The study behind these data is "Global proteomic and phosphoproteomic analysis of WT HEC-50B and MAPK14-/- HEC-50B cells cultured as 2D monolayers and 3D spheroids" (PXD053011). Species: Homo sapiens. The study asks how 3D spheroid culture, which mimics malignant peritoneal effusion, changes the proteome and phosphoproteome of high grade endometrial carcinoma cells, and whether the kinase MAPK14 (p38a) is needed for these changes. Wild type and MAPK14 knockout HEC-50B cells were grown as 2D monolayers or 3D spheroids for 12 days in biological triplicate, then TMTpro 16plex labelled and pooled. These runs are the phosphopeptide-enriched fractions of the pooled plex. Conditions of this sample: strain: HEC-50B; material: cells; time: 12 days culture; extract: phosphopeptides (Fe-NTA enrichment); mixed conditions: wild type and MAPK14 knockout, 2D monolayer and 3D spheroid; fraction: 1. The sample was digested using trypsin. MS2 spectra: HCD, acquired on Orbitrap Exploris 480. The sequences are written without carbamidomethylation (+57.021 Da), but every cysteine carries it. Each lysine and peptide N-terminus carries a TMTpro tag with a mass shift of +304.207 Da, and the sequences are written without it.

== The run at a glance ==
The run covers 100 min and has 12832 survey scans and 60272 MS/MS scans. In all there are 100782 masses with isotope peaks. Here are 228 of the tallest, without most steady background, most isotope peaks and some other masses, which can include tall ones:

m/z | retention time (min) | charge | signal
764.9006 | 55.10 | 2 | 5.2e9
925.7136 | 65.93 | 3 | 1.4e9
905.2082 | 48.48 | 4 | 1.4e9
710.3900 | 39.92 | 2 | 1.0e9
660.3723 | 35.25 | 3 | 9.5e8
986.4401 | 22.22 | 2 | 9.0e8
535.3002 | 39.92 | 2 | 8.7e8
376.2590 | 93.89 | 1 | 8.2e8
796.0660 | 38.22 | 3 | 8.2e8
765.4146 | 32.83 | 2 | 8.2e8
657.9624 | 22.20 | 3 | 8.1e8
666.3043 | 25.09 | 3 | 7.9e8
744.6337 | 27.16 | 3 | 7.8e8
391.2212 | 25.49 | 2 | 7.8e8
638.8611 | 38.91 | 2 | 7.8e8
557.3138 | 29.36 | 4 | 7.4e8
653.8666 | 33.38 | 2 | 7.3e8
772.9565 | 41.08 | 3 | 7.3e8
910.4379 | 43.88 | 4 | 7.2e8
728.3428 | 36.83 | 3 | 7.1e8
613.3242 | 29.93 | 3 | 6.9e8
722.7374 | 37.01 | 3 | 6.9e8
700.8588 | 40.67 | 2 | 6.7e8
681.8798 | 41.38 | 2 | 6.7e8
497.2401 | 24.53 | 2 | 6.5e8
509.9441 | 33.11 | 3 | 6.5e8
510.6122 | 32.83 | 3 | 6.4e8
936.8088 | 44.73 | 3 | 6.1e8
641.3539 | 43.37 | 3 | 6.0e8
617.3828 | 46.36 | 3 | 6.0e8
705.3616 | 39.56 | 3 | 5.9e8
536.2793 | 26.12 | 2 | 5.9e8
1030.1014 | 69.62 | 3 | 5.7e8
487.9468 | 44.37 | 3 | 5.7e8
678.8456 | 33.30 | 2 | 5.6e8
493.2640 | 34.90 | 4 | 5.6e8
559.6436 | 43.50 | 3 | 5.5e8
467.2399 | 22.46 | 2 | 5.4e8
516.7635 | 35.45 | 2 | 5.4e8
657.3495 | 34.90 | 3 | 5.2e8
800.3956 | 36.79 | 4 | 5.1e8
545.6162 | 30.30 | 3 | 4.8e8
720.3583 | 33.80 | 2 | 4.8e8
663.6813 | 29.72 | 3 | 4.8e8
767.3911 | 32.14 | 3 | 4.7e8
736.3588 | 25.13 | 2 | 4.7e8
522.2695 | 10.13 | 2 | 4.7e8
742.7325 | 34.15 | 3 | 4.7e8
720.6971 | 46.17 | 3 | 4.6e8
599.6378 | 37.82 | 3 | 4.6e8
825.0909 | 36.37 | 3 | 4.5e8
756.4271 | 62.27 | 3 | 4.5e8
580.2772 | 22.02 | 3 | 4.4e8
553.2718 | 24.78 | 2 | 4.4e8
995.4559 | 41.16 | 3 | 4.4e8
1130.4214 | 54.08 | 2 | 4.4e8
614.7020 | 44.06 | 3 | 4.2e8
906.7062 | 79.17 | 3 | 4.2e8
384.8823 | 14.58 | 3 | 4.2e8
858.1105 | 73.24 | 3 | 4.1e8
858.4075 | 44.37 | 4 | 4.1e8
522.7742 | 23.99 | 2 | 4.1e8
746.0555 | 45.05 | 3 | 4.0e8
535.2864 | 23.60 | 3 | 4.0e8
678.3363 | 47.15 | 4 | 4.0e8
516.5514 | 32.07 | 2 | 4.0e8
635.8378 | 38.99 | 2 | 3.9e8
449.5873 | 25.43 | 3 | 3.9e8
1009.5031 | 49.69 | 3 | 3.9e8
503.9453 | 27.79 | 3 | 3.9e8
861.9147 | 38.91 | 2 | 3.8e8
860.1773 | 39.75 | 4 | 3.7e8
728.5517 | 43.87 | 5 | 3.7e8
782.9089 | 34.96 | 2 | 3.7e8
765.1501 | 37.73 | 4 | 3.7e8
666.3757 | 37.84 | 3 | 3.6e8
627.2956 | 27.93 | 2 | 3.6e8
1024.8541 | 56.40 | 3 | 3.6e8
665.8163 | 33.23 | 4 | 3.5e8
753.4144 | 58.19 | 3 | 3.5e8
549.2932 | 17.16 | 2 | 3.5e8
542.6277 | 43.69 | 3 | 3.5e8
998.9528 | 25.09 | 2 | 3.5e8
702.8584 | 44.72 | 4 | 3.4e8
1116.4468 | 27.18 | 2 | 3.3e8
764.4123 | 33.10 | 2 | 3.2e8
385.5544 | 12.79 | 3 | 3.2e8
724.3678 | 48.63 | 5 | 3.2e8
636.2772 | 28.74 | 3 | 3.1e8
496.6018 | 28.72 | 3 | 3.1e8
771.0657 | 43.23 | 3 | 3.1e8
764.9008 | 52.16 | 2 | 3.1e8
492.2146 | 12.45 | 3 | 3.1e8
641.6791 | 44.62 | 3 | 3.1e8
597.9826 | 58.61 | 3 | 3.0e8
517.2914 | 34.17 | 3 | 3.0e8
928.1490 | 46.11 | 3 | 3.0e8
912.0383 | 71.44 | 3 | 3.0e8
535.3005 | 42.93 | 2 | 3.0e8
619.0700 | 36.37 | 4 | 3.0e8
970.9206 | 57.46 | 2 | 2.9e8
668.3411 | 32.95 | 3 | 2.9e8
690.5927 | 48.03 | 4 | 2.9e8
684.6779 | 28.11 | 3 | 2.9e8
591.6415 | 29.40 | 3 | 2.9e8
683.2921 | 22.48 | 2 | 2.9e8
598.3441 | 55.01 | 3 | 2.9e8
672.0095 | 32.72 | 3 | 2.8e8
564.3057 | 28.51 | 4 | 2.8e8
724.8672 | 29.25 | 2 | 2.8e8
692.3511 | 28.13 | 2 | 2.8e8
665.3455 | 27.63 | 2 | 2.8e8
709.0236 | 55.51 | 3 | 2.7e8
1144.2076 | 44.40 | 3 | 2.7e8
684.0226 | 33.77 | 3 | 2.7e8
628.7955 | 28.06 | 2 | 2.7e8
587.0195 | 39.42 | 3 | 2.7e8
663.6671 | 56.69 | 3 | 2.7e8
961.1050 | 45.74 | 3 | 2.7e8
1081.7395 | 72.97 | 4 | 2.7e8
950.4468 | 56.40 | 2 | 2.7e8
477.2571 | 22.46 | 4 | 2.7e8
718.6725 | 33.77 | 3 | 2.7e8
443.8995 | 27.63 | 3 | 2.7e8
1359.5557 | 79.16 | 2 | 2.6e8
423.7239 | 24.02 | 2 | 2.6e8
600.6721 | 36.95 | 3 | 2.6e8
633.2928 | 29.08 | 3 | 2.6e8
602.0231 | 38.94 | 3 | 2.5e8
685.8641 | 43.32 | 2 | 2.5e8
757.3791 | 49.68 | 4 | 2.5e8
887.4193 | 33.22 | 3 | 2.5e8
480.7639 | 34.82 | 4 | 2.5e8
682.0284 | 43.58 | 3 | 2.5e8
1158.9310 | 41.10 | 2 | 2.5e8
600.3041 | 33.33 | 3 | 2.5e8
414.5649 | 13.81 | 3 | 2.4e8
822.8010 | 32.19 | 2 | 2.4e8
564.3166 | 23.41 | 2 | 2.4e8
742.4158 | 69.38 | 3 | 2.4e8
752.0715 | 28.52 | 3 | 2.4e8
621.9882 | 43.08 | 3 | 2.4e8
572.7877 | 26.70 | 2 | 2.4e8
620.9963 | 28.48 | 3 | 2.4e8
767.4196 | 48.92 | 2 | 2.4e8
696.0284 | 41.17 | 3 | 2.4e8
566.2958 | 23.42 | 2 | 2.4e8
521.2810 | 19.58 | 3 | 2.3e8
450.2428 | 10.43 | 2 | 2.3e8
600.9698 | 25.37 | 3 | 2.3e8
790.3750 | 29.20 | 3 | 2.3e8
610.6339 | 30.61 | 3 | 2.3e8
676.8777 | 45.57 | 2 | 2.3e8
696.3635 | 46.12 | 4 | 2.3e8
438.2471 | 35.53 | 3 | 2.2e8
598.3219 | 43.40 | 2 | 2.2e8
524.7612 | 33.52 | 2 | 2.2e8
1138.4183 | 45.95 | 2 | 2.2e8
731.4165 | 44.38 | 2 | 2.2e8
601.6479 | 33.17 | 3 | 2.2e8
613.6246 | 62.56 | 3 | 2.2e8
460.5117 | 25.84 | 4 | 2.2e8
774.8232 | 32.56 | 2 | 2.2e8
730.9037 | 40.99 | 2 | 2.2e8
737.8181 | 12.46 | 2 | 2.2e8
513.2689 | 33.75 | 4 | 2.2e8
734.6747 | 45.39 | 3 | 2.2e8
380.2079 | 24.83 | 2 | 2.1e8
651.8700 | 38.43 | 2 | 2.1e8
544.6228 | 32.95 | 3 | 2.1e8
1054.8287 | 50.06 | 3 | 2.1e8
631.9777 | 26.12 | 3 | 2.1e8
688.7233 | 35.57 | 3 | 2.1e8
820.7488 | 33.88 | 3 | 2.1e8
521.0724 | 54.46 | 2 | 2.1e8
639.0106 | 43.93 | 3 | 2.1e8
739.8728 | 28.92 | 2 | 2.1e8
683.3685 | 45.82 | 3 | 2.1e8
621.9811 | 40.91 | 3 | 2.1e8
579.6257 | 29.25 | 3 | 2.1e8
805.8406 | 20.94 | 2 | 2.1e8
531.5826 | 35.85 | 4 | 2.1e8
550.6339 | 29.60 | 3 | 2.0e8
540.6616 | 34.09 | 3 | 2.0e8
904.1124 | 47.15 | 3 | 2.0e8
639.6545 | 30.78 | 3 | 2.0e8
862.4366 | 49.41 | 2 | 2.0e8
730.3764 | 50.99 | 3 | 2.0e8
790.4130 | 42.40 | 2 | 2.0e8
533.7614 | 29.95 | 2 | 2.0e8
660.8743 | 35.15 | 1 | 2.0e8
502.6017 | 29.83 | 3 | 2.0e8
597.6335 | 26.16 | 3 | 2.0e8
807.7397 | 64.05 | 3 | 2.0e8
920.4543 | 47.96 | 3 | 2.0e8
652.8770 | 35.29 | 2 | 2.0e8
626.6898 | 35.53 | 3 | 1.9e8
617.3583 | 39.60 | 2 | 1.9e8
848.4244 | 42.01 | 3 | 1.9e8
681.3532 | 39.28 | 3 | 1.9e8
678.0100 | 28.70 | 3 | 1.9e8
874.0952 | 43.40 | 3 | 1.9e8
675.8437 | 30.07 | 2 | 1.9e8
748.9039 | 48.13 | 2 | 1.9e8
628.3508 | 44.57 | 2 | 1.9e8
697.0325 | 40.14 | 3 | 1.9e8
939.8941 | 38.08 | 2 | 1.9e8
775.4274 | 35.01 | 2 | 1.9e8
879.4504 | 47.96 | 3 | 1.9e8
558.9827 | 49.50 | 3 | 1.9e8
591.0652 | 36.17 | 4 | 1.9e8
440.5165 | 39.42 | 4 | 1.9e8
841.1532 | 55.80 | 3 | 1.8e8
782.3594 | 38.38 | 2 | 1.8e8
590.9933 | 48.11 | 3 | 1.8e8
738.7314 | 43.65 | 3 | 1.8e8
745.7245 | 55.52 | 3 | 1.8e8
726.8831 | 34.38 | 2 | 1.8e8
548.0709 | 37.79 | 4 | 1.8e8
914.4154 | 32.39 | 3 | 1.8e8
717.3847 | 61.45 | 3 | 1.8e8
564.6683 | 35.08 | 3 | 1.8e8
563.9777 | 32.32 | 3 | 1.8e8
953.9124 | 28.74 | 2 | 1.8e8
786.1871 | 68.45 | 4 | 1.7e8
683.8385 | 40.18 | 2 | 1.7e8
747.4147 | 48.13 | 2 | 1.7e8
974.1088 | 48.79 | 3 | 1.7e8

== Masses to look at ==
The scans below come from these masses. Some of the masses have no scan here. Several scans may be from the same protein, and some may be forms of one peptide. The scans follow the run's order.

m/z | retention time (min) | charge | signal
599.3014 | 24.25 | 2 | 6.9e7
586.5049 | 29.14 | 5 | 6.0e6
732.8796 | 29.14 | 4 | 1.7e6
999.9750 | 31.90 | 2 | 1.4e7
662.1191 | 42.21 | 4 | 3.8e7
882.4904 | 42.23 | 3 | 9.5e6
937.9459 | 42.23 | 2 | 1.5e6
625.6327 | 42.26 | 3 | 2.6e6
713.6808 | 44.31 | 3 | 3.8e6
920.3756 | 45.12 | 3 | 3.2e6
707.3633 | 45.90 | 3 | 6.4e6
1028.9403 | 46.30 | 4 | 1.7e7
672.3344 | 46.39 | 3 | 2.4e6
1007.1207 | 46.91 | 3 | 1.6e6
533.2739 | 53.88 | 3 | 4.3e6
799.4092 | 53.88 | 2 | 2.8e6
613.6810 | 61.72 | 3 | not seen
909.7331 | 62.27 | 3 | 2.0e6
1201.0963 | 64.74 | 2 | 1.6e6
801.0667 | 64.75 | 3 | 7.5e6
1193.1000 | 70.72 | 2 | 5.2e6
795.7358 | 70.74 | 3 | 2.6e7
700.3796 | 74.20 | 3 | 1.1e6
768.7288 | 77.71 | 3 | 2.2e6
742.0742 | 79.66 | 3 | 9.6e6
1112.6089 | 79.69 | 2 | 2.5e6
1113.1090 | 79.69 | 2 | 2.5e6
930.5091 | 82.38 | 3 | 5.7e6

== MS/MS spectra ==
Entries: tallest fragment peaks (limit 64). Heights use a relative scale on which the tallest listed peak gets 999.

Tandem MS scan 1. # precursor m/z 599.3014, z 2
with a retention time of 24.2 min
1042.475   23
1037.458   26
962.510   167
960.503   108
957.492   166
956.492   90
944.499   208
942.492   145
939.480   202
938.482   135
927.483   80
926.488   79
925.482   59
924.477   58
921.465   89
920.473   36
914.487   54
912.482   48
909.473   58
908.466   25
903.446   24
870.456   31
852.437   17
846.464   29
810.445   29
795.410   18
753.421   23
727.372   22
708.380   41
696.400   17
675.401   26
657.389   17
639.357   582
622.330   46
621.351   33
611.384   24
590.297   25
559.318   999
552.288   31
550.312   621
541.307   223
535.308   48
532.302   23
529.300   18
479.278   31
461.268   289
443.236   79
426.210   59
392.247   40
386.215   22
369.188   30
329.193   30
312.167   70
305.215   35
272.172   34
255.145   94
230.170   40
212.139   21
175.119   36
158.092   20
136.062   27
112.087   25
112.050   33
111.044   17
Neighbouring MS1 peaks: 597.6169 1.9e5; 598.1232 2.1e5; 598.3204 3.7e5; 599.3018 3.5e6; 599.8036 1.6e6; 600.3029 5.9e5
Peptide candidates:
#1 SS(ph)PVGGGPR - very high
Peak annotations:
112.087: imm. R-NH3
158.092: y1-NH3
175.119: y1
255.145: y2-NH3
272.172: y2
305.215: intact tag
312.167: y3-NH3
329.193: y3
369.188: y4-NH3
386.215: y4
392.247: b1
426.210: y5-NH3
443.236: y5
461.268: b2-H3PO4
550.312: precursor-H3PO4++
590.297: precursor-H2O++
622.330: y7-NH3
639.357: y7
657.389: b4-H3PO4
708.380: y8-H3PO4

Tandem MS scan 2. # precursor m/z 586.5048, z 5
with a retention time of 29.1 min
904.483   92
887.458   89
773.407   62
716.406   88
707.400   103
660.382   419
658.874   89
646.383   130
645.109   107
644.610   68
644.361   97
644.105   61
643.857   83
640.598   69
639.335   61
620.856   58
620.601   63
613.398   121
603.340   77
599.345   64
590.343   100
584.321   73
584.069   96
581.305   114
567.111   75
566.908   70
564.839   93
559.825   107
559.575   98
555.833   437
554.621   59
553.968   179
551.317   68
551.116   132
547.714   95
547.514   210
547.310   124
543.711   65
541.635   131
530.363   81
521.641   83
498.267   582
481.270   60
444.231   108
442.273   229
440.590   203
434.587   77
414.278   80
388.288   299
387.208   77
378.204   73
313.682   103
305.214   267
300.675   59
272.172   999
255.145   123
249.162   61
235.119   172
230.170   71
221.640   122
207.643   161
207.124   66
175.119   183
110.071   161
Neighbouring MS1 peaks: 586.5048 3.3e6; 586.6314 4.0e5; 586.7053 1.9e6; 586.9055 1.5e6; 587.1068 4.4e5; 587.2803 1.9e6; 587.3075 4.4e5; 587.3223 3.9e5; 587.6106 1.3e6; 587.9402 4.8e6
Peptide candidates:
#1 HTTENKPHS(ph)PKT(ph)PEPR - very high
Peak annotations:
110.071: imm. H
175.119: y1
207.124: int. PH-CO
221.640: b1++
235.119: int. PH
255.145: y2-NH3
272.172: y2
305.214: intact tag
313.682: b3-H2O++
378.204: b4-H2O++
387.208: b4++
414.278: a1
440.590: b6+++
442.273: b1
444.231: b5++
498.267: y4
530.363: int. KP
555.833: y7-H3PO4++
566.908: precursor-H3PO4^5
567.111: precursor-H3PO4^5 M+1
581.305: y5-H3PO4
639.335: y8-H3PO4++
660.382: b6++
773.407: b4
887.458: b5

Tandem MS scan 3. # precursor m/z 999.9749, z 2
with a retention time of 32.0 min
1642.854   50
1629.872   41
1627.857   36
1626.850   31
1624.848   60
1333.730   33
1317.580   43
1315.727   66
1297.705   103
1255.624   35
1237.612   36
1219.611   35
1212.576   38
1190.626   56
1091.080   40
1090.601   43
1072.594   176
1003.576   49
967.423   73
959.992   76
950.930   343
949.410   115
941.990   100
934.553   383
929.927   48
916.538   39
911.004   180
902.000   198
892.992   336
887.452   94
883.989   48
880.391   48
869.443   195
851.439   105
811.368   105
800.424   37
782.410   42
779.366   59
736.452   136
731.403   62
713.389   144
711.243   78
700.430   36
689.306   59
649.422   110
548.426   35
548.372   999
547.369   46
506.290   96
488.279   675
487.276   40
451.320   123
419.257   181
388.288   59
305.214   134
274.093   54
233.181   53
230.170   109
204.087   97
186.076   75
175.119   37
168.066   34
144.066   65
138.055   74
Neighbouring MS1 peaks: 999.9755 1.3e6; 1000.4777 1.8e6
Peptide candidates:
#1 NS(ph)PQSS(ph)PTSTPK - very high
Peak annotations:
305.214: intact tag
419.257: b1
451.320: y1
488.279: b2-H3PO4
548.372: y2
649.422: y3
713.389: b4-H3PO4
736.452: y4
800.424: b5-H3PO4
811.368: b4
880.391: b5-H2O
916.538: y6-H2O
934.553: y6
967.423: b6-H3PO4
1003.576: y7-H3PO4
1090.601: y8-H3PO4
1315.727: y10-H3PO4

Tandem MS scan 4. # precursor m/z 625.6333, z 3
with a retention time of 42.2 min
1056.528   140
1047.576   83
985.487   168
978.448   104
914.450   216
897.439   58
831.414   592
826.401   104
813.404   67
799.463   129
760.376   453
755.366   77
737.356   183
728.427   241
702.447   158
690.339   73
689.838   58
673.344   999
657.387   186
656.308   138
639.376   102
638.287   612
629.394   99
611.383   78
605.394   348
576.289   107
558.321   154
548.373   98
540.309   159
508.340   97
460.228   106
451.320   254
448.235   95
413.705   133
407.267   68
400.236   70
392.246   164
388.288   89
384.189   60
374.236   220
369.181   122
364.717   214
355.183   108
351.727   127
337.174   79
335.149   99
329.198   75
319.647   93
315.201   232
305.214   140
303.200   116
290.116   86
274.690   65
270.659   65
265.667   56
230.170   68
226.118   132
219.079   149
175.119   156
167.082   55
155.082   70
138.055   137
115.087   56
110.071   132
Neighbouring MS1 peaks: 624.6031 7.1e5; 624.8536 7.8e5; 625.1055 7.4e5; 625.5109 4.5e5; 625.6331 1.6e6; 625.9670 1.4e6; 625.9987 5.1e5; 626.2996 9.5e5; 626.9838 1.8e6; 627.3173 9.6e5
Peptide candidates:
#1 S(ph)PSVAAM(ox)ASPQLCR - high
#2 SPS(ph)VAAM(ox)ASPQLCR - very low
Peak annotations for the leading candidate:
175.119: y1
219.079: int. AM(ox)
226.118: int. PQ
290.116: int. AAM(ox)
305.214: intact tag
335.149: y2
337.174: y5++
384.189: int. ASPQ
448.235: y3
558.321: b3-H3PO4
576.289: y4
638.287: b3-H2O
657.387: b4-H3PO4
673.344: y5
728.427: b5-H3PO4
737.356: b4-H2O
755.366: b4
760.376: y6
799.463: b6-H3PO4
813.404: y7-H2O
826.401: b5
831.414: y7
897.439: b6
914.450: y8-CH4SO
978.448: y8
985.487: y9-CH4SO
1056.528: y10-CH4SO

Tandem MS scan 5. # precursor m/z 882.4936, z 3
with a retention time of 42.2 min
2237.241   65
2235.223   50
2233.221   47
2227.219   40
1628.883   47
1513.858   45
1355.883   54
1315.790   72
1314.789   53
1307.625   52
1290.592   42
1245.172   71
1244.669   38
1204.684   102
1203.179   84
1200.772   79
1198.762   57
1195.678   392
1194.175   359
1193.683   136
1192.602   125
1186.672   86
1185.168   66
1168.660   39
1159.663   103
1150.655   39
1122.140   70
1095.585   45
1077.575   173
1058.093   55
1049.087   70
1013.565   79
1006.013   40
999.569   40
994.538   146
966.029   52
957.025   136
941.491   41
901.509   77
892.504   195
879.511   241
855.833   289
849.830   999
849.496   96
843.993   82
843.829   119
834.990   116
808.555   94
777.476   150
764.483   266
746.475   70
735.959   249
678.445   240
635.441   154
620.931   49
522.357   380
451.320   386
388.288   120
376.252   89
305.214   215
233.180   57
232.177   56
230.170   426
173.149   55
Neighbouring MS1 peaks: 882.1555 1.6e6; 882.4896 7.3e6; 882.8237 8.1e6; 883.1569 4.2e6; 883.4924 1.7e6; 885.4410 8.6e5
Peptide candidates:
#1 AKKDDT(ph)DDEIAK - very high
Peak annotations:
305.214: intact tag
376.252: b1
451.320: y1
522.357: y2
620.931: b3++
635.441: y3
678.445: b4++
735.959: b5++
746.475: y4-H2O
764.483: y4
777.476: b6-H3PO4++
808.555: b2
834.990: b7-H3PO4++
849.830: precursor-H3PO4+++
879.511: y5
892.504: b8-H3PO4++
941.491: b8++
957.025: b9-H3PO4++
994.538: y6
1006.013: b9++
1013.565: b10-H3PO4++
1049.087: b11-H3PO4++
1077.575: y7-H3PO4
1192.602: y8-H3PO4
1307.625: y9-H3PO4
1355.883: b4

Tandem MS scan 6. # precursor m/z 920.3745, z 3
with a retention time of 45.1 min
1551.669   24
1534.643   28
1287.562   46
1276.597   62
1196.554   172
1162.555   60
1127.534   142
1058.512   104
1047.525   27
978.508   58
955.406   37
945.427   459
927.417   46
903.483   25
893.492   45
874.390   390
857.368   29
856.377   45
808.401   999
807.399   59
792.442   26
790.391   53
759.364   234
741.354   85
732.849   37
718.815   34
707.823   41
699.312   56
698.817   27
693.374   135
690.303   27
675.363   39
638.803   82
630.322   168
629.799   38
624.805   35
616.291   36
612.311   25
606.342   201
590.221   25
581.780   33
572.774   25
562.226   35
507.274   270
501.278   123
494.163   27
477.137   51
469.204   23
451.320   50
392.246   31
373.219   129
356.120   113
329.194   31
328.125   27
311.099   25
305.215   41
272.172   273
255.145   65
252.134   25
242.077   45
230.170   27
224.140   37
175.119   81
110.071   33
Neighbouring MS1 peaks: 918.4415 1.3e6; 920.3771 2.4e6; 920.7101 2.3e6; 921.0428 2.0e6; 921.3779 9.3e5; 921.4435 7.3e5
Peptide candidates:
#1 SDVSDIGS(ph)DNCS(ph)LADEEQTPR - very high
Peak annotations:
175.119: y1
255.145: y2-NH3
272.172: y2
305.215: intact tag
373.219: y3
392.246: b1
501.278: y4
507.274: b2
606.342: b3
612.311: y5-H2O
630.322: y5
675.363: b4-H2O
693.374: b4
741.354: y6-H2O
759.364: y6
790.391: b5-H2O
808.401: b5
856.377: y7-H2O
857.368: y7-NH3
874.390: y7
903.483: b6-H2O
927.417: y8-H2O
945.427: y8
978.508: b7
1047.525: b8-H3PO4
1058.512: y9
1127.534: y10-H3PO4
1162.555: b9-H3PO4
1276.597: b10-H3PO4
1287.562: y11-H3PO4

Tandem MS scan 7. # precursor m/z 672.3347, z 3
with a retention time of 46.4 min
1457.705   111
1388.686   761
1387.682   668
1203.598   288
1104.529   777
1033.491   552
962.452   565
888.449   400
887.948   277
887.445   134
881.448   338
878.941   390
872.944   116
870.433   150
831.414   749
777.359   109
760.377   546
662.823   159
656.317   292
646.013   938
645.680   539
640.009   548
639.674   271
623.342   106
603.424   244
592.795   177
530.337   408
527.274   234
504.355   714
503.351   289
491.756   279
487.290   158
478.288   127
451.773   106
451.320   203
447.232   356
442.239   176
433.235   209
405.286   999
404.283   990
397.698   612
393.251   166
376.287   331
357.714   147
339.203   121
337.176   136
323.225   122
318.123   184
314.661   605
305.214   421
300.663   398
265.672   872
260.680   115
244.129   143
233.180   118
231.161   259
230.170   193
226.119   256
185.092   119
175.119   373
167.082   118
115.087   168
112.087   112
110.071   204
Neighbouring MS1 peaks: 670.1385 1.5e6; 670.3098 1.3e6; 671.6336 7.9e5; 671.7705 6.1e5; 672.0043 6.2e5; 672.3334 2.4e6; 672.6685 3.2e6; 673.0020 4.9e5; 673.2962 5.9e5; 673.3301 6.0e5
Against scan 4, this peptide measures about 140.10 Da heavier. Recurring here: scan 4's y1, y5++, y6 and y7.
Peptide candidates:
#1 RS(ph)PSVAAMASPQLCR - very high
Peak annotations:
112.087: imm. R-NH3
167.082: int. PS-H2O
175.119: y1
185.092: int. PS
226.119: int. PQ
231.161: b1++
265.672: b2-H3PO4++
305.214: intact tag
314.661: b2++
318.123: y2-NH3
337.176: y5++
339.203: int. PQL
357.714: b4-H3PO4++
397.698: b4-H2O++
447.232: b5-H2O++
478.288: b7-H3PO4++
491.756: b6++
527.274: b7++
530.337: b2-H3PO4
592.795: b8++
639.674: precursor-H3PO4+++
640.009: precursor-H3PO4+++ M+1
656.317: y5-NH3
662.823: b10-H2O++
760.377: y6
831.414: y7
962.452: y8
1033.491: y9
1104.529: y10
1203.598: y11
1387.682: y13
1388.686: y13 M+1

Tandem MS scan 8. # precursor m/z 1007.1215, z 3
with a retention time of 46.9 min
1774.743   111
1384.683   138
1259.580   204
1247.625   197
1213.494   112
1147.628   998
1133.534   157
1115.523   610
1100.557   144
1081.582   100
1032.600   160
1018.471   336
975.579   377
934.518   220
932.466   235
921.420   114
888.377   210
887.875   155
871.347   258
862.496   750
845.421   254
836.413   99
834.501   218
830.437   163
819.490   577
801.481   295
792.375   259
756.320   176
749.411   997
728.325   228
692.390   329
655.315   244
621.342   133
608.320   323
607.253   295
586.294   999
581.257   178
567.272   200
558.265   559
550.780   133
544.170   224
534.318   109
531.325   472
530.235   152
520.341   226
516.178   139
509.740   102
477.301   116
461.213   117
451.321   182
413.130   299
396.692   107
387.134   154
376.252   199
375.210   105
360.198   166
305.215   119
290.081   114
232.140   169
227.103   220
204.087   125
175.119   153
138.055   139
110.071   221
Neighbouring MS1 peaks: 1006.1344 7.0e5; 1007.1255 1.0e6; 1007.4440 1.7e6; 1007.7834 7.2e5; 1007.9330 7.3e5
Peptide candidates:
#1 ATGSAGLLGDPECEGSPPEHS(ph)PEQGR - very high
Peak annotations:
110.071: imm. H
175.119: y1
227.103: int. PE
232.140: y2
290.081: int. EC
305.215: intact tag
360.198: y3
376.252: b1
387.134: int. PEC
396.692: y7-H3PO4++
461.213: y8-H3PO4++
477.301: b2
509.740: y9-H3PO4++
516.178: int. PECE
534.318: b3
558.265: y10-H3PO4++
586.294: y5
607.253: y10++
655.315: y6-H3PO4
692.390: b5
749.411: b6
792.375: y7-H3PO4
834.501: a7
862.496: b7
887.875: y16-H3PO4++
888.377: y16-H3PO4++ M+1
921.420: y8-H3PO4
975.579: b8
1018.471: y9-H3PO4
1032.600: b9
1115.523: y10-H3PO4
1147.628: b10
1213.494: y10
1259.580: y12-H3PO4
1774.743: y16-H3PO4

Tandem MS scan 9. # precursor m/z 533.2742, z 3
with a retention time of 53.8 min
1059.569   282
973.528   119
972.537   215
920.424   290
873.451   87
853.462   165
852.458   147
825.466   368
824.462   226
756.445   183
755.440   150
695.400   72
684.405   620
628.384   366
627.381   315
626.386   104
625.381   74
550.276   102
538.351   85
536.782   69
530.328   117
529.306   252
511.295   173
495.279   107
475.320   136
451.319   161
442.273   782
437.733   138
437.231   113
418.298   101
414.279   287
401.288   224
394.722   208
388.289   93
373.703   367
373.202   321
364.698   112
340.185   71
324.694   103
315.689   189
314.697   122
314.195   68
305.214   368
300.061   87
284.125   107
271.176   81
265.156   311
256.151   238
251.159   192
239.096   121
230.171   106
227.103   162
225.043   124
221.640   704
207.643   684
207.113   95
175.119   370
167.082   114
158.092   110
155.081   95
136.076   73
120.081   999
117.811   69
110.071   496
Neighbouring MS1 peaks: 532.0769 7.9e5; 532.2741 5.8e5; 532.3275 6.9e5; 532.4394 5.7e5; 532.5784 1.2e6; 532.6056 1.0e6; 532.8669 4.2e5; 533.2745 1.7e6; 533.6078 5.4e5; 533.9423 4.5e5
Peptide candidates:
#1 HSFS(ph)AGPELLR - very high
Peak annotations:
110.071: imm. H
120.081: imm. F
155.081: int. GP
158.092: y1-NH3
175.119: y1
221.640: b1++
227.103: int. PE
256.151: b2-H2O++
265.156: b2++
271.176: y2-NH3
284.125: int. GPE
305.214: intact tag
314.195: y5++
340.185: int. PEL
373.202: b4-H3PO4++
401.288: y3
414.279: a1
437.231: b6-H3PO4++
442.273: b1
511.295: b2-H2O
529.306: b2
530.328: y4
550.276: b8-H3PO4++
627.381: y5
684.405: y6
755.440: y7
824.462: y8-H3PO4
873.451: b6-H3PO4

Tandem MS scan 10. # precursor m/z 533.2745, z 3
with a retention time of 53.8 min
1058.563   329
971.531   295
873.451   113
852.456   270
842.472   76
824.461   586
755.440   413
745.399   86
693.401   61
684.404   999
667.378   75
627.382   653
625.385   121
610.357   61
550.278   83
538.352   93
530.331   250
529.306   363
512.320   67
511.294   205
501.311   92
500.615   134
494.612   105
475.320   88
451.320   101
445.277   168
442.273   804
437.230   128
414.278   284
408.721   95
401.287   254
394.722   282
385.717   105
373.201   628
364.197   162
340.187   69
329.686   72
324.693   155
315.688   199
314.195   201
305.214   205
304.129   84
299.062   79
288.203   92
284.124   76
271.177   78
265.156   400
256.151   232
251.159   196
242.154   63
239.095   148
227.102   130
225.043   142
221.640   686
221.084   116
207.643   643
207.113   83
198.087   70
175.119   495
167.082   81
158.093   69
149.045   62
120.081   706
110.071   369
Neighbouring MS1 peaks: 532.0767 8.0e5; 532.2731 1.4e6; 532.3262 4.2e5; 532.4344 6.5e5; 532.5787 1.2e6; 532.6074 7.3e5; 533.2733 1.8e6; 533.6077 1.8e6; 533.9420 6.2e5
The same precursor as scan 9 and at about the same time. Recurring here: scan 9's b2++, y1, y3, y4, y5, y5++, y6 and y7.
Peptide candidates:
#1 HSFS(ph)AGPELLR - high
Peak annotations:
110.071: imm. H
120.081: imm. F
158.093: y1-NH3
175.119: y1
221.640: b1++
227.102: int. PE
256.151: b2-H2O++
265.156: b2++
271.177: y2-NH3
284.124: int. GPE
288.203: y2
305.214: intact tag
314.195: y5++
329.686: b3-H2O++
340.187: int. PEL
373.201: b4-H3PO4++
401.287: y3
408.721: b5-H3PO4++
414.278: a1
437.230: b6-H3PO4++
442.273: b1
500.615: precursor-H3PO4+++
501.311: a2
511.294: b2-H2O
512.320: y4-H2O
529.306: b2
530.331: y4
550.278: b8-H3PO4++
610.357: y5-NH3
627.382: y5
667.378: y6-NH3
684.404: y6
745.399: b4-H3PO4
755.440: y7
824.461: y8-H3PO4
873.451: b6-H3PO4
971.531: y9-H3PO4
1058.563: y10-H3PO4

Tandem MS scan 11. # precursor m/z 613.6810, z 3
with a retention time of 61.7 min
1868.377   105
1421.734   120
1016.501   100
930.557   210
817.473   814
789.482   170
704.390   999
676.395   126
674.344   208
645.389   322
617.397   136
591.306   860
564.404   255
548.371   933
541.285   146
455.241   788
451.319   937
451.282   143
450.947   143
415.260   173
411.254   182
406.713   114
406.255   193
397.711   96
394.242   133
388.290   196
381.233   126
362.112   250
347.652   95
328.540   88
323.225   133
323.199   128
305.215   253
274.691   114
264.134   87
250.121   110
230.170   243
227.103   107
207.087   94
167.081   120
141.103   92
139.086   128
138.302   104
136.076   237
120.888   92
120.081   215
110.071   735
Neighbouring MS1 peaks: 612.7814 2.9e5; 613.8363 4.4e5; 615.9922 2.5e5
Peptide candidates:
#1 GGGDLLLPPS(ph)PK - very high
Peak annotations:
274.691: y2++
305.215: intact tag
362.112: int. PPS(ph)
397.711: y4-H2O++
406.255: y5-H3PO4++
406.713: y4++
451.319: y1
455.241: y5++
548.371: y2
591.306: b4
617.397: y3-H3PO4
676.395: a5
704.390: b5
789.482: a6
817.473: b6
930.557: b7

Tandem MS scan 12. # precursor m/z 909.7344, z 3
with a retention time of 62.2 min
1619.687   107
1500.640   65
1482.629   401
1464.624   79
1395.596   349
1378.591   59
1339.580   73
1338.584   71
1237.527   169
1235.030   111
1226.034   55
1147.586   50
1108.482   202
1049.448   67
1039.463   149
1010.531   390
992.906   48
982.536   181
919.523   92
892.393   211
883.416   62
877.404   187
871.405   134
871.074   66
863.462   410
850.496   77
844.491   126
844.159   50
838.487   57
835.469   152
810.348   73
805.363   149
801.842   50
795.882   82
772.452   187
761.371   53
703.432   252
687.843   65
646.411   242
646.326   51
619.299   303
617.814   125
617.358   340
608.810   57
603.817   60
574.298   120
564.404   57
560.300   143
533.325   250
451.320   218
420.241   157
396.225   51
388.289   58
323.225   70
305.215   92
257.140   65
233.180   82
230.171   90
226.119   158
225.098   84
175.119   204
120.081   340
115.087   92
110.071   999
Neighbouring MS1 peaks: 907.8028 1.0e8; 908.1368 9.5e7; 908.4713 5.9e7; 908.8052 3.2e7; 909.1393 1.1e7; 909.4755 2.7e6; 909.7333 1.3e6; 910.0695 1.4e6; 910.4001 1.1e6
Peptide candidates:
#1 DLLGCFHSGTES(ph)FSGEGCQVR - very high
Peak annotations:
110.071: imm. H
120.081: imm. F
175.119: y1
225.098: int. HS
305.215: intact tag
420.241: b1
533.325: b2
574.298: b7++
608.810: b8-H2O++
617.814: b8++
619.299: y5
646.326: b9++
646.411: b3
687.843: b10-H2O++
703.432: b4
761.371: b11++
795.882: b12-H3PO4++
805.363: y7
810.348: y15-H3PO4++
835.469: a5
863.462: b5
892.393: y8
982.536: a6
1010.531: b6
1039.463: y9
1108.482: y10-H3PO4
1147.586: b7
1237.527: y11-H3PO4
1338.584: y12-H3PO4
1339.580: y12-H3PO4 M+1
1395.596: y13-H3PO4
1482.629: y14-H3PO4
1619.687: y15-H3PO4

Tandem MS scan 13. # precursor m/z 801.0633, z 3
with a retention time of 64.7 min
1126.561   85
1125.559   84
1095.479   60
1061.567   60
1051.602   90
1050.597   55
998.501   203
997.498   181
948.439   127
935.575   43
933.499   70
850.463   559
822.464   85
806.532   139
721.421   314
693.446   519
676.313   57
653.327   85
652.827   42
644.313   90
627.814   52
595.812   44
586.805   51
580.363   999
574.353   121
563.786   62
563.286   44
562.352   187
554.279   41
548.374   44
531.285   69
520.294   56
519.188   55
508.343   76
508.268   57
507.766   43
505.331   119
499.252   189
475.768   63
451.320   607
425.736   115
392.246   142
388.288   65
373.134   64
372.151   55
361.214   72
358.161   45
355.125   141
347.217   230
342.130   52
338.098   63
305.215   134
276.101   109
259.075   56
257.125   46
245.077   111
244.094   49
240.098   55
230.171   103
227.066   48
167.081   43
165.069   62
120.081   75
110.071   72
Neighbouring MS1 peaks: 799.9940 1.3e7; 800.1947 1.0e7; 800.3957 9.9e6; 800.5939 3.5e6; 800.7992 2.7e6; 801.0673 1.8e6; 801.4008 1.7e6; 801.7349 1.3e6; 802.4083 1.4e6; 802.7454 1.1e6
Peptide candidates:
#1 SLS(ph)FEM(ox)QQDELIEK - very high
Peak annotations:
120.081: imm. F
227.066: int. DE-H2O
244.094: int. QD
245.077: int. DE
257.125: int. QQ
276.101: int. M(ox)Q
305.215: intact tag
355.125: int. QDE-H2O
358.161: int. DEL
372.151: int. QQD
373.134: int. QDE
392.246: b1
451.320: y1
505.331: b2
519.188: int. M(ox)QQD
562.352: y2-H2O
574.353: b3-H3PO4
580.363: y2
693.446: y3
721.421: b4-H3PO4
806.532: y4
850.463: b5-H3PO4
935.575: y5
948.439: b5
997.498: b6-H3PO4
998.501: b6-H3PO4 M+1
1050.597: y6
1095.479: b6
1125.559: b7-H3PO4
1126.561: b7-H3PO4 M+1

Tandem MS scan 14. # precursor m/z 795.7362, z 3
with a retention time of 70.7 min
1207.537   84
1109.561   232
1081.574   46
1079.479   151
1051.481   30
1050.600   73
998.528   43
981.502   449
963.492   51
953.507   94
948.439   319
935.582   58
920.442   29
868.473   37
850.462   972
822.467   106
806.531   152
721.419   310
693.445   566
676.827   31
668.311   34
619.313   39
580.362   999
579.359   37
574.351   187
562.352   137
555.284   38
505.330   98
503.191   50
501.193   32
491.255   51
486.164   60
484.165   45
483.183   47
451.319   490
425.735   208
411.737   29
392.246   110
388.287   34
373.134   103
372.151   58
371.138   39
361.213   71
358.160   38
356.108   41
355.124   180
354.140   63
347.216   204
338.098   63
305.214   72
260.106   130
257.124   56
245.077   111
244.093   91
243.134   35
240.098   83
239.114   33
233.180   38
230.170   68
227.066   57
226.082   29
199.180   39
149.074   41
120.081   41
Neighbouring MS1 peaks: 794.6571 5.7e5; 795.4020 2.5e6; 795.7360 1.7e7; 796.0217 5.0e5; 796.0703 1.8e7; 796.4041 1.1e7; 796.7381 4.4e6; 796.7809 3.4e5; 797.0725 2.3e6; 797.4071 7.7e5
Against scan 13, this peptide measures about 15.98 Da lighter. The peaks in common include scan 13's b1, b2, b5, y1, y2, y3, y4 and y6. Moved by the same mass: scan 13's b6 to 1079.479.
Peptide candidates:
#1 SLS(ph)FEMQQDELIEK - very high
Peak annotations:
120.081: imm. F
227.066: int. DE-H2O
243.134: int. EL
244.093: int. QD
245.077: int. DE
257.124: int. QQ
260.106: int. MQ
305.214: intact tag
355.124: int. QDE-H2O
358.160: int. DEL
372.151: int. QQD
373.134: int. QDE
392.246: b1
451.319: y1
501.193: int. QQDE
503.191: int. MQQD
505.330: b2
562.352: y2-H2O
574.351: b3-H3PO4
580.362: y2
693.445: y3
721.419: b4-H3PO4
806.531: y4
850.462: b5-H3PO4
920.442: a5
948.439: b5
981.502: b6-H3PO4
1050.600: y6
1051.481: a6
1079.479: b6
1109.561: b7-H3PO4
1207.537: b7

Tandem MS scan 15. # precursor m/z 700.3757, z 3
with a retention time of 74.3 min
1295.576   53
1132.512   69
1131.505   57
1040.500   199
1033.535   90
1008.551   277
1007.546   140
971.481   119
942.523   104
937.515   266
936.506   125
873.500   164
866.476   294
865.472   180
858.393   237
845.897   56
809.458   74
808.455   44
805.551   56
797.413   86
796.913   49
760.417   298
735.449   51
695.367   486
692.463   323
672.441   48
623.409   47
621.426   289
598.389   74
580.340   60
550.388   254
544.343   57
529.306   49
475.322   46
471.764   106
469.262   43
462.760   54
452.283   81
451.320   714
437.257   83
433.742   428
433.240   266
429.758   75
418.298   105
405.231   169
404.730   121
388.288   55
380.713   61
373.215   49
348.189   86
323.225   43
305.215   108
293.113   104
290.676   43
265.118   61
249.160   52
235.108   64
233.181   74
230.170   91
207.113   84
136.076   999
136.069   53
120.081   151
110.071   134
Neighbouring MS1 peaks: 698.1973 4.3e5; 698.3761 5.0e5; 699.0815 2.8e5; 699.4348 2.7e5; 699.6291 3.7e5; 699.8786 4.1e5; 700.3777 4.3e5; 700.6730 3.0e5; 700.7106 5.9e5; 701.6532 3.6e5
Peptide candidates:
#1 LGS(ph)TDLCYIAAVK - high
#2 LGST(ph)DLCYIAAVK - very low
Peak annotations for the leading candidate:
136.076: imm. Y
305.215: intact tag
418.298: b1
451.320: y1
475.322: b2
544.343: b3-H3PO4
550.388: y2
621.426: y3
692.463: y4
760.417: b5-H3PO4
805.551: y5
858.393: b5
873.500: b6-H3PO4
971.481: b6
1033.535: b7-H3PO4
1131.505: b7
1132.512: b7 M+1

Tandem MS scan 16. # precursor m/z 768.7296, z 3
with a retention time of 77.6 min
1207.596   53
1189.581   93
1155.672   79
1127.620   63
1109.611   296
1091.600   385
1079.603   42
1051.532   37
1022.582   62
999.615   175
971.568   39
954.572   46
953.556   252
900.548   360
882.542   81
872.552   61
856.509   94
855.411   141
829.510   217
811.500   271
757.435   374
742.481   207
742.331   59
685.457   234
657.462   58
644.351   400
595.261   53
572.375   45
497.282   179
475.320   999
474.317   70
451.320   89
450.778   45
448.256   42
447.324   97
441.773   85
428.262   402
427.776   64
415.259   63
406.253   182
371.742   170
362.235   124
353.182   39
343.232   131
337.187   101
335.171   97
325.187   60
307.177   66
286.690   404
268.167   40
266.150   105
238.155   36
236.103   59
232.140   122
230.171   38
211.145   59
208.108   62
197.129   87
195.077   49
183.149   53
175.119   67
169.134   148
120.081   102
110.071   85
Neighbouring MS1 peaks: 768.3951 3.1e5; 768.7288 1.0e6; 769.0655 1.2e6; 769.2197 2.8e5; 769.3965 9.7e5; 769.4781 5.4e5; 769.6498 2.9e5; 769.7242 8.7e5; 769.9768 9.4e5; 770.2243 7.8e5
Peptide candidates:
#1 GLPLGSAVSS(ph)PVLFS(ph)PVGR - moderate
#2 GLPLGSAVS(ph)SPVLFS(ph)PVGR - very low
Peak annotations for the leading candidate:
120.081: imm. F
169.134: int. PV-CO
175.119: y1
183.149: int. LP-CO
197.129: int. PV
211.145: int. LP
232.140: y2
268.167: int. PLG
362.235: b1
428.262: y4
447.324: a2
475.320: b2
497.282: y5-H3PO4
572.375: b3
595.261: y5
644.351: y6-H3PO4
657.462: a4
685.457: b4
742.331: y6
742.481: b5
757.435: y7-H3PO4
811.500: b6-H2O
829.510: b6
855.411: y7
856.509: y8-H3PO4
872.552: a7
882.542: b7-H2O
900.548: b7
953.556: y9-H3PO4
999.615: b8
1051.532: y9
1155.672: b10-H3PO4
1207.596: y11-H3PO4

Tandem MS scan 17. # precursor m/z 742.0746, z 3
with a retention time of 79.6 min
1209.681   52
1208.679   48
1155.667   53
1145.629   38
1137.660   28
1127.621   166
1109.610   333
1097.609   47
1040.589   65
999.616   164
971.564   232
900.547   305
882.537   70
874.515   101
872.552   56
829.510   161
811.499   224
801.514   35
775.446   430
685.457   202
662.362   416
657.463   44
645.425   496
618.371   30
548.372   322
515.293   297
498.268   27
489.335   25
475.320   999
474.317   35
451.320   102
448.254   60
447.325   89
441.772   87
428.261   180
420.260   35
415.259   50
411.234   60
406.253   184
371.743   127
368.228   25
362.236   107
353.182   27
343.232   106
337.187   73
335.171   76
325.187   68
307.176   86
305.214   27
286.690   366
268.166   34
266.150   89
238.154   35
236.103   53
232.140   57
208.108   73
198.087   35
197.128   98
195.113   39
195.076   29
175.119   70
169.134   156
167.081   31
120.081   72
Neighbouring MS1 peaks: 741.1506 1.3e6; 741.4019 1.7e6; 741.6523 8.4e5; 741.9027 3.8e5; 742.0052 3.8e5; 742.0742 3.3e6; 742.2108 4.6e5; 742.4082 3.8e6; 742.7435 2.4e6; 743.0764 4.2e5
Peptide candidates:
#1 GLPLGSAVSS(ph)PVLFSPVGR - high
Peak annotations:
120.081: imm. F
169.134: int. PV-CO
175.119: y1
197.128: int. PV
232.140: y2
268.166: int. PLG
305.214: intact tag
362.236: b1
411.234: y4-NH3
428.261: y4
447.325: a2
475.320: b2
498.268: y5-NH3
515.293: y5
657.463: a4
662.362: y6
685.457: b4
775.446: y7
801.514: a6
811.499: b6-H2O
829.510: b6
872.552: a7
874.515: y8
882.537: b7-H2O
900.547: b7
971.564: y9
999.616: b8
1040.589: y10-H3PO4
1127.621: y11-H3PO4
1155.667: b10-H3PO4

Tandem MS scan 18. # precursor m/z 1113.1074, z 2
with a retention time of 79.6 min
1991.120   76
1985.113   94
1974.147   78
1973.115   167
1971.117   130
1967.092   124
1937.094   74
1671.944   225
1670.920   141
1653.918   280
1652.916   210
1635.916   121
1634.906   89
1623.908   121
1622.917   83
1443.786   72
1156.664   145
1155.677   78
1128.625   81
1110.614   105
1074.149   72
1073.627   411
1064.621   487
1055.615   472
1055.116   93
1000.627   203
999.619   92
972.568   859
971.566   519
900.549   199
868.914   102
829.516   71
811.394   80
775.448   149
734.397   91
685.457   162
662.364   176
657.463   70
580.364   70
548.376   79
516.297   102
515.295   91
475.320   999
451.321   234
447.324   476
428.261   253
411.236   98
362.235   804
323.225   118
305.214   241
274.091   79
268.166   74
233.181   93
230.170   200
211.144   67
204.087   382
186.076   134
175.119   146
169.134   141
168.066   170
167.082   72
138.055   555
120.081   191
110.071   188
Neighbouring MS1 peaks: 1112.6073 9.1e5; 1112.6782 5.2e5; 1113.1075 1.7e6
Peptide candidates:
#1 GLPLGSAVSS(ph)PVLFSPVGR at M+1 - moderate
#2 GLPLGSAVS(ph)SPVLFSPVGR at M+1 - very low
Peak annotations for the leading candidate:
120.081: imm. F
175.119: y1
268.166: int. PLG
305.214: intact tag
362.235: b1
411.236: y4-NH3
428.261: y4
447.324: a2
475.320: b2
515.295: y5
516.297: y5 M+1
657.463: a4
662.364: y6
685.457: b4
775.448: y7
829.516: b6
900.549: b7
971.566: y9
972.568: y9 M+1
999.619: b8
1000.627: b8 M+1
1155.677: b10-H3PO4

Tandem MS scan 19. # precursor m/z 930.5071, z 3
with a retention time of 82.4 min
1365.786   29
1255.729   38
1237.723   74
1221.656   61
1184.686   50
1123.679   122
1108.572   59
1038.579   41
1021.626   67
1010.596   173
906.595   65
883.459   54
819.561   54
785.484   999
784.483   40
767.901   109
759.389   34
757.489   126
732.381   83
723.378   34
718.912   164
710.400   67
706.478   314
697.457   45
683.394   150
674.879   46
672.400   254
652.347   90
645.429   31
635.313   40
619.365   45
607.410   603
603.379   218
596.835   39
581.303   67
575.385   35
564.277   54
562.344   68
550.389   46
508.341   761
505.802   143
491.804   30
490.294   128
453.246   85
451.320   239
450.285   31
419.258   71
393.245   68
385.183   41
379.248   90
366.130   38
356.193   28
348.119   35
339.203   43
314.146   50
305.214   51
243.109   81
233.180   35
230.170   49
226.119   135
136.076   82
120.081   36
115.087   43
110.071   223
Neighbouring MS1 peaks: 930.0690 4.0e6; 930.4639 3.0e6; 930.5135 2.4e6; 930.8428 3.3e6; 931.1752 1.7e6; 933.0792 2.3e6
Peptide candidates:
#1 NAIS(ph)LPQLNQAAYDSLVVGK - very high
Peak annotations:
136.076: imm. Y
226.119: int. PQ
243.109: int. NQ
305.214: intact tag
314.146: int. NQA
339.203: int. LPQ
348.119: int. YDS-H2O
356.193: int. QLN
366.130: int. YDS
385.183: int. NQAA
419.258: b1
451.320: y1
453.246: int. PQLN
490.294: b2
508.341: y2
575.385: a3
581.303: int. PQLNQ
603.379: b3
607.410: y3
619.365: y9-H2O++
672.400: b4-H3PO4
706.478: y4
718.912: y11-H2O++
785.484: b5-H3PO4
819.561: y5
883.459: b5
906.595: y6
1010.596: b7-H3PO4
1021.626: y7
1108.572: b7
1123.679: b8-H3PO4
1184.686: y8
1221.656: b8
1237.723: b9-H3PO4
1255.729: y9
1365.786: b10-H3PO4

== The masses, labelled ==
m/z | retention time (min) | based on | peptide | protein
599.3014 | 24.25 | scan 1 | SS(ph)PVGGGPR | CDC42EP1
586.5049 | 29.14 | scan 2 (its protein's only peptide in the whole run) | HTTENKPHS(ph)PKT(ph)PEPR | PMS2CL (or a close relative) (rests on one peptide)
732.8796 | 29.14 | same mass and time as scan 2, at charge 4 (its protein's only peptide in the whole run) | HTTENKPHS(ph)PKT(ph)PEPR | PMS2CL (or a close relative) (rests on one peptide)
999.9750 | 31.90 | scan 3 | NS(ph)PQSS(ph)PTSTPK | IVNS1ABP
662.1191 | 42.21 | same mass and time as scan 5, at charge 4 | AKKDDT(ph)DDEIAK | CANX
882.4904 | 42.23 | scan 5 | AKKDDT(ph)DDEIAK | CANX
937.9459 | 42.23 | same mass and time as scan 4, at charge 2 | S(ph)PSVAAM(ox)ASPQLCR (site uncertain) | MPST
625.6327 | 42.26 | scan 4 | S(ph)PSVAAM(ox)ASPQLCR (site uncertain) | MPST
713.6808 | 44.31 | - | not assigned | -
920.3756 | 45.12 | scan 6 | SDVSDIGS(ph)DNCS(ph)LADEEQTPR | ARFGEF3
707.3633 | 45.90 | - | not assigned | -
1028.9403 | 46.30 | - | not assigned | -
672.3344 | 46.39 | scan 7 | RS(ph)PSVAAMASPQLCR | MPST
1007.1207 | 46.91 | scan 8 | ATGSAGLLGDPECEGSPPEHS(ph)PEQGR | ARFGEF3
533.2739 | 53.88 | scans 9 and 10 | HSFS(ph)AGPELLR | ARFGEF3
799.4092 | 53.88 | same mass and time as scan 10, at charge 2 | HSFS(ph)AGPELLR | ARFGEF3
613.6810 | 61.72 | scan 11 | GGGDLLLPPS(ph)PK | ARFGEF3
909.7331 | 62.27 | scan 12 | DLLGCFHSGTES(ph)FSGEGCQVR | ARFGEF3
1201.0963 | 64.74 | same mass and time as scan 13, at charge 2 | SLS(ph)FEM(ox)QQDELIEK | IVNS1ABP
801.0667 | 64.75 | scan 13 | SLS(ph)FEM(ox)QQDELIEK | IVNS1ABP
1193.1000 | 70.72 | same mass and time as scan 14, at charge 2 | SLS(ph)FEMQQDELIEK | IVNS1ABP
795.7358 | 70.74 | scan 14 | SLS(ph)FEMQQDELIEK | IVNS1ABP
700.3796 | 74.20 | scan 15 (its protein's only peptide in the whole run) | LGS(ph)TDLCYIAAVK (site uncertain) | ATP13A1 (rests on one peptide)
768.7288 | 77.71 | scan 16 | GLPLGSAVSS(ph)PVLFS(ph)PVGR (site uncertain) | NUP133
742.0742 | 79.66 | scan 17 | GLPLGSAVSS(ph)PVLFSPVGR | NUP133
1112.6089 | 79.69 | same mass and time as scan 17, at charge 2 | GLPLGSAVSS(ph)PVLFSPVGR | NUP133
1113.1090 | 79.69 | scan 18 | GLPLGSAVSS(ph)PVLFSPVGR at M+1 (site uncertain) | NUP133
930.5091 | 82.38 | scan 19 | NAIS(ph)LPQLNQAAYDSLVVGK | CDC42EP1

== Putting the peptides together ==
- Scans 1 and 19: 2 peptides of Cdc42 effector protein 1 (CDC42EP1, Q00587). These scans cover residues 118-137 and 302-310 of its 391 residues.
- Scans 3, 13 and 14: 2 peptides of Influenza virus NS1A-binding protein (IVNS1ABP, Q9Y6Y0). These scans cover residues 321-332 and 336-349 of its 642 residues.
- Scans 4 and 7: 2 peptides of Isoform 2 of 3-mercaptopyruvate sulfurtransferase (MPST, P25325-2). These scans cover residues 14-28 of its 317 residues.
- Scans 6, 8, 9, 10, 11 and 12: 5 peptides of Brefeldin A-inhibited guanine nucleotide-exchange protein 3 (ARFGEF3, Q5TH69). These scans cover residues 625-645, 1046-1071, 1624-1644, 1982-1993 and 2078-2088 of its 2177 residues.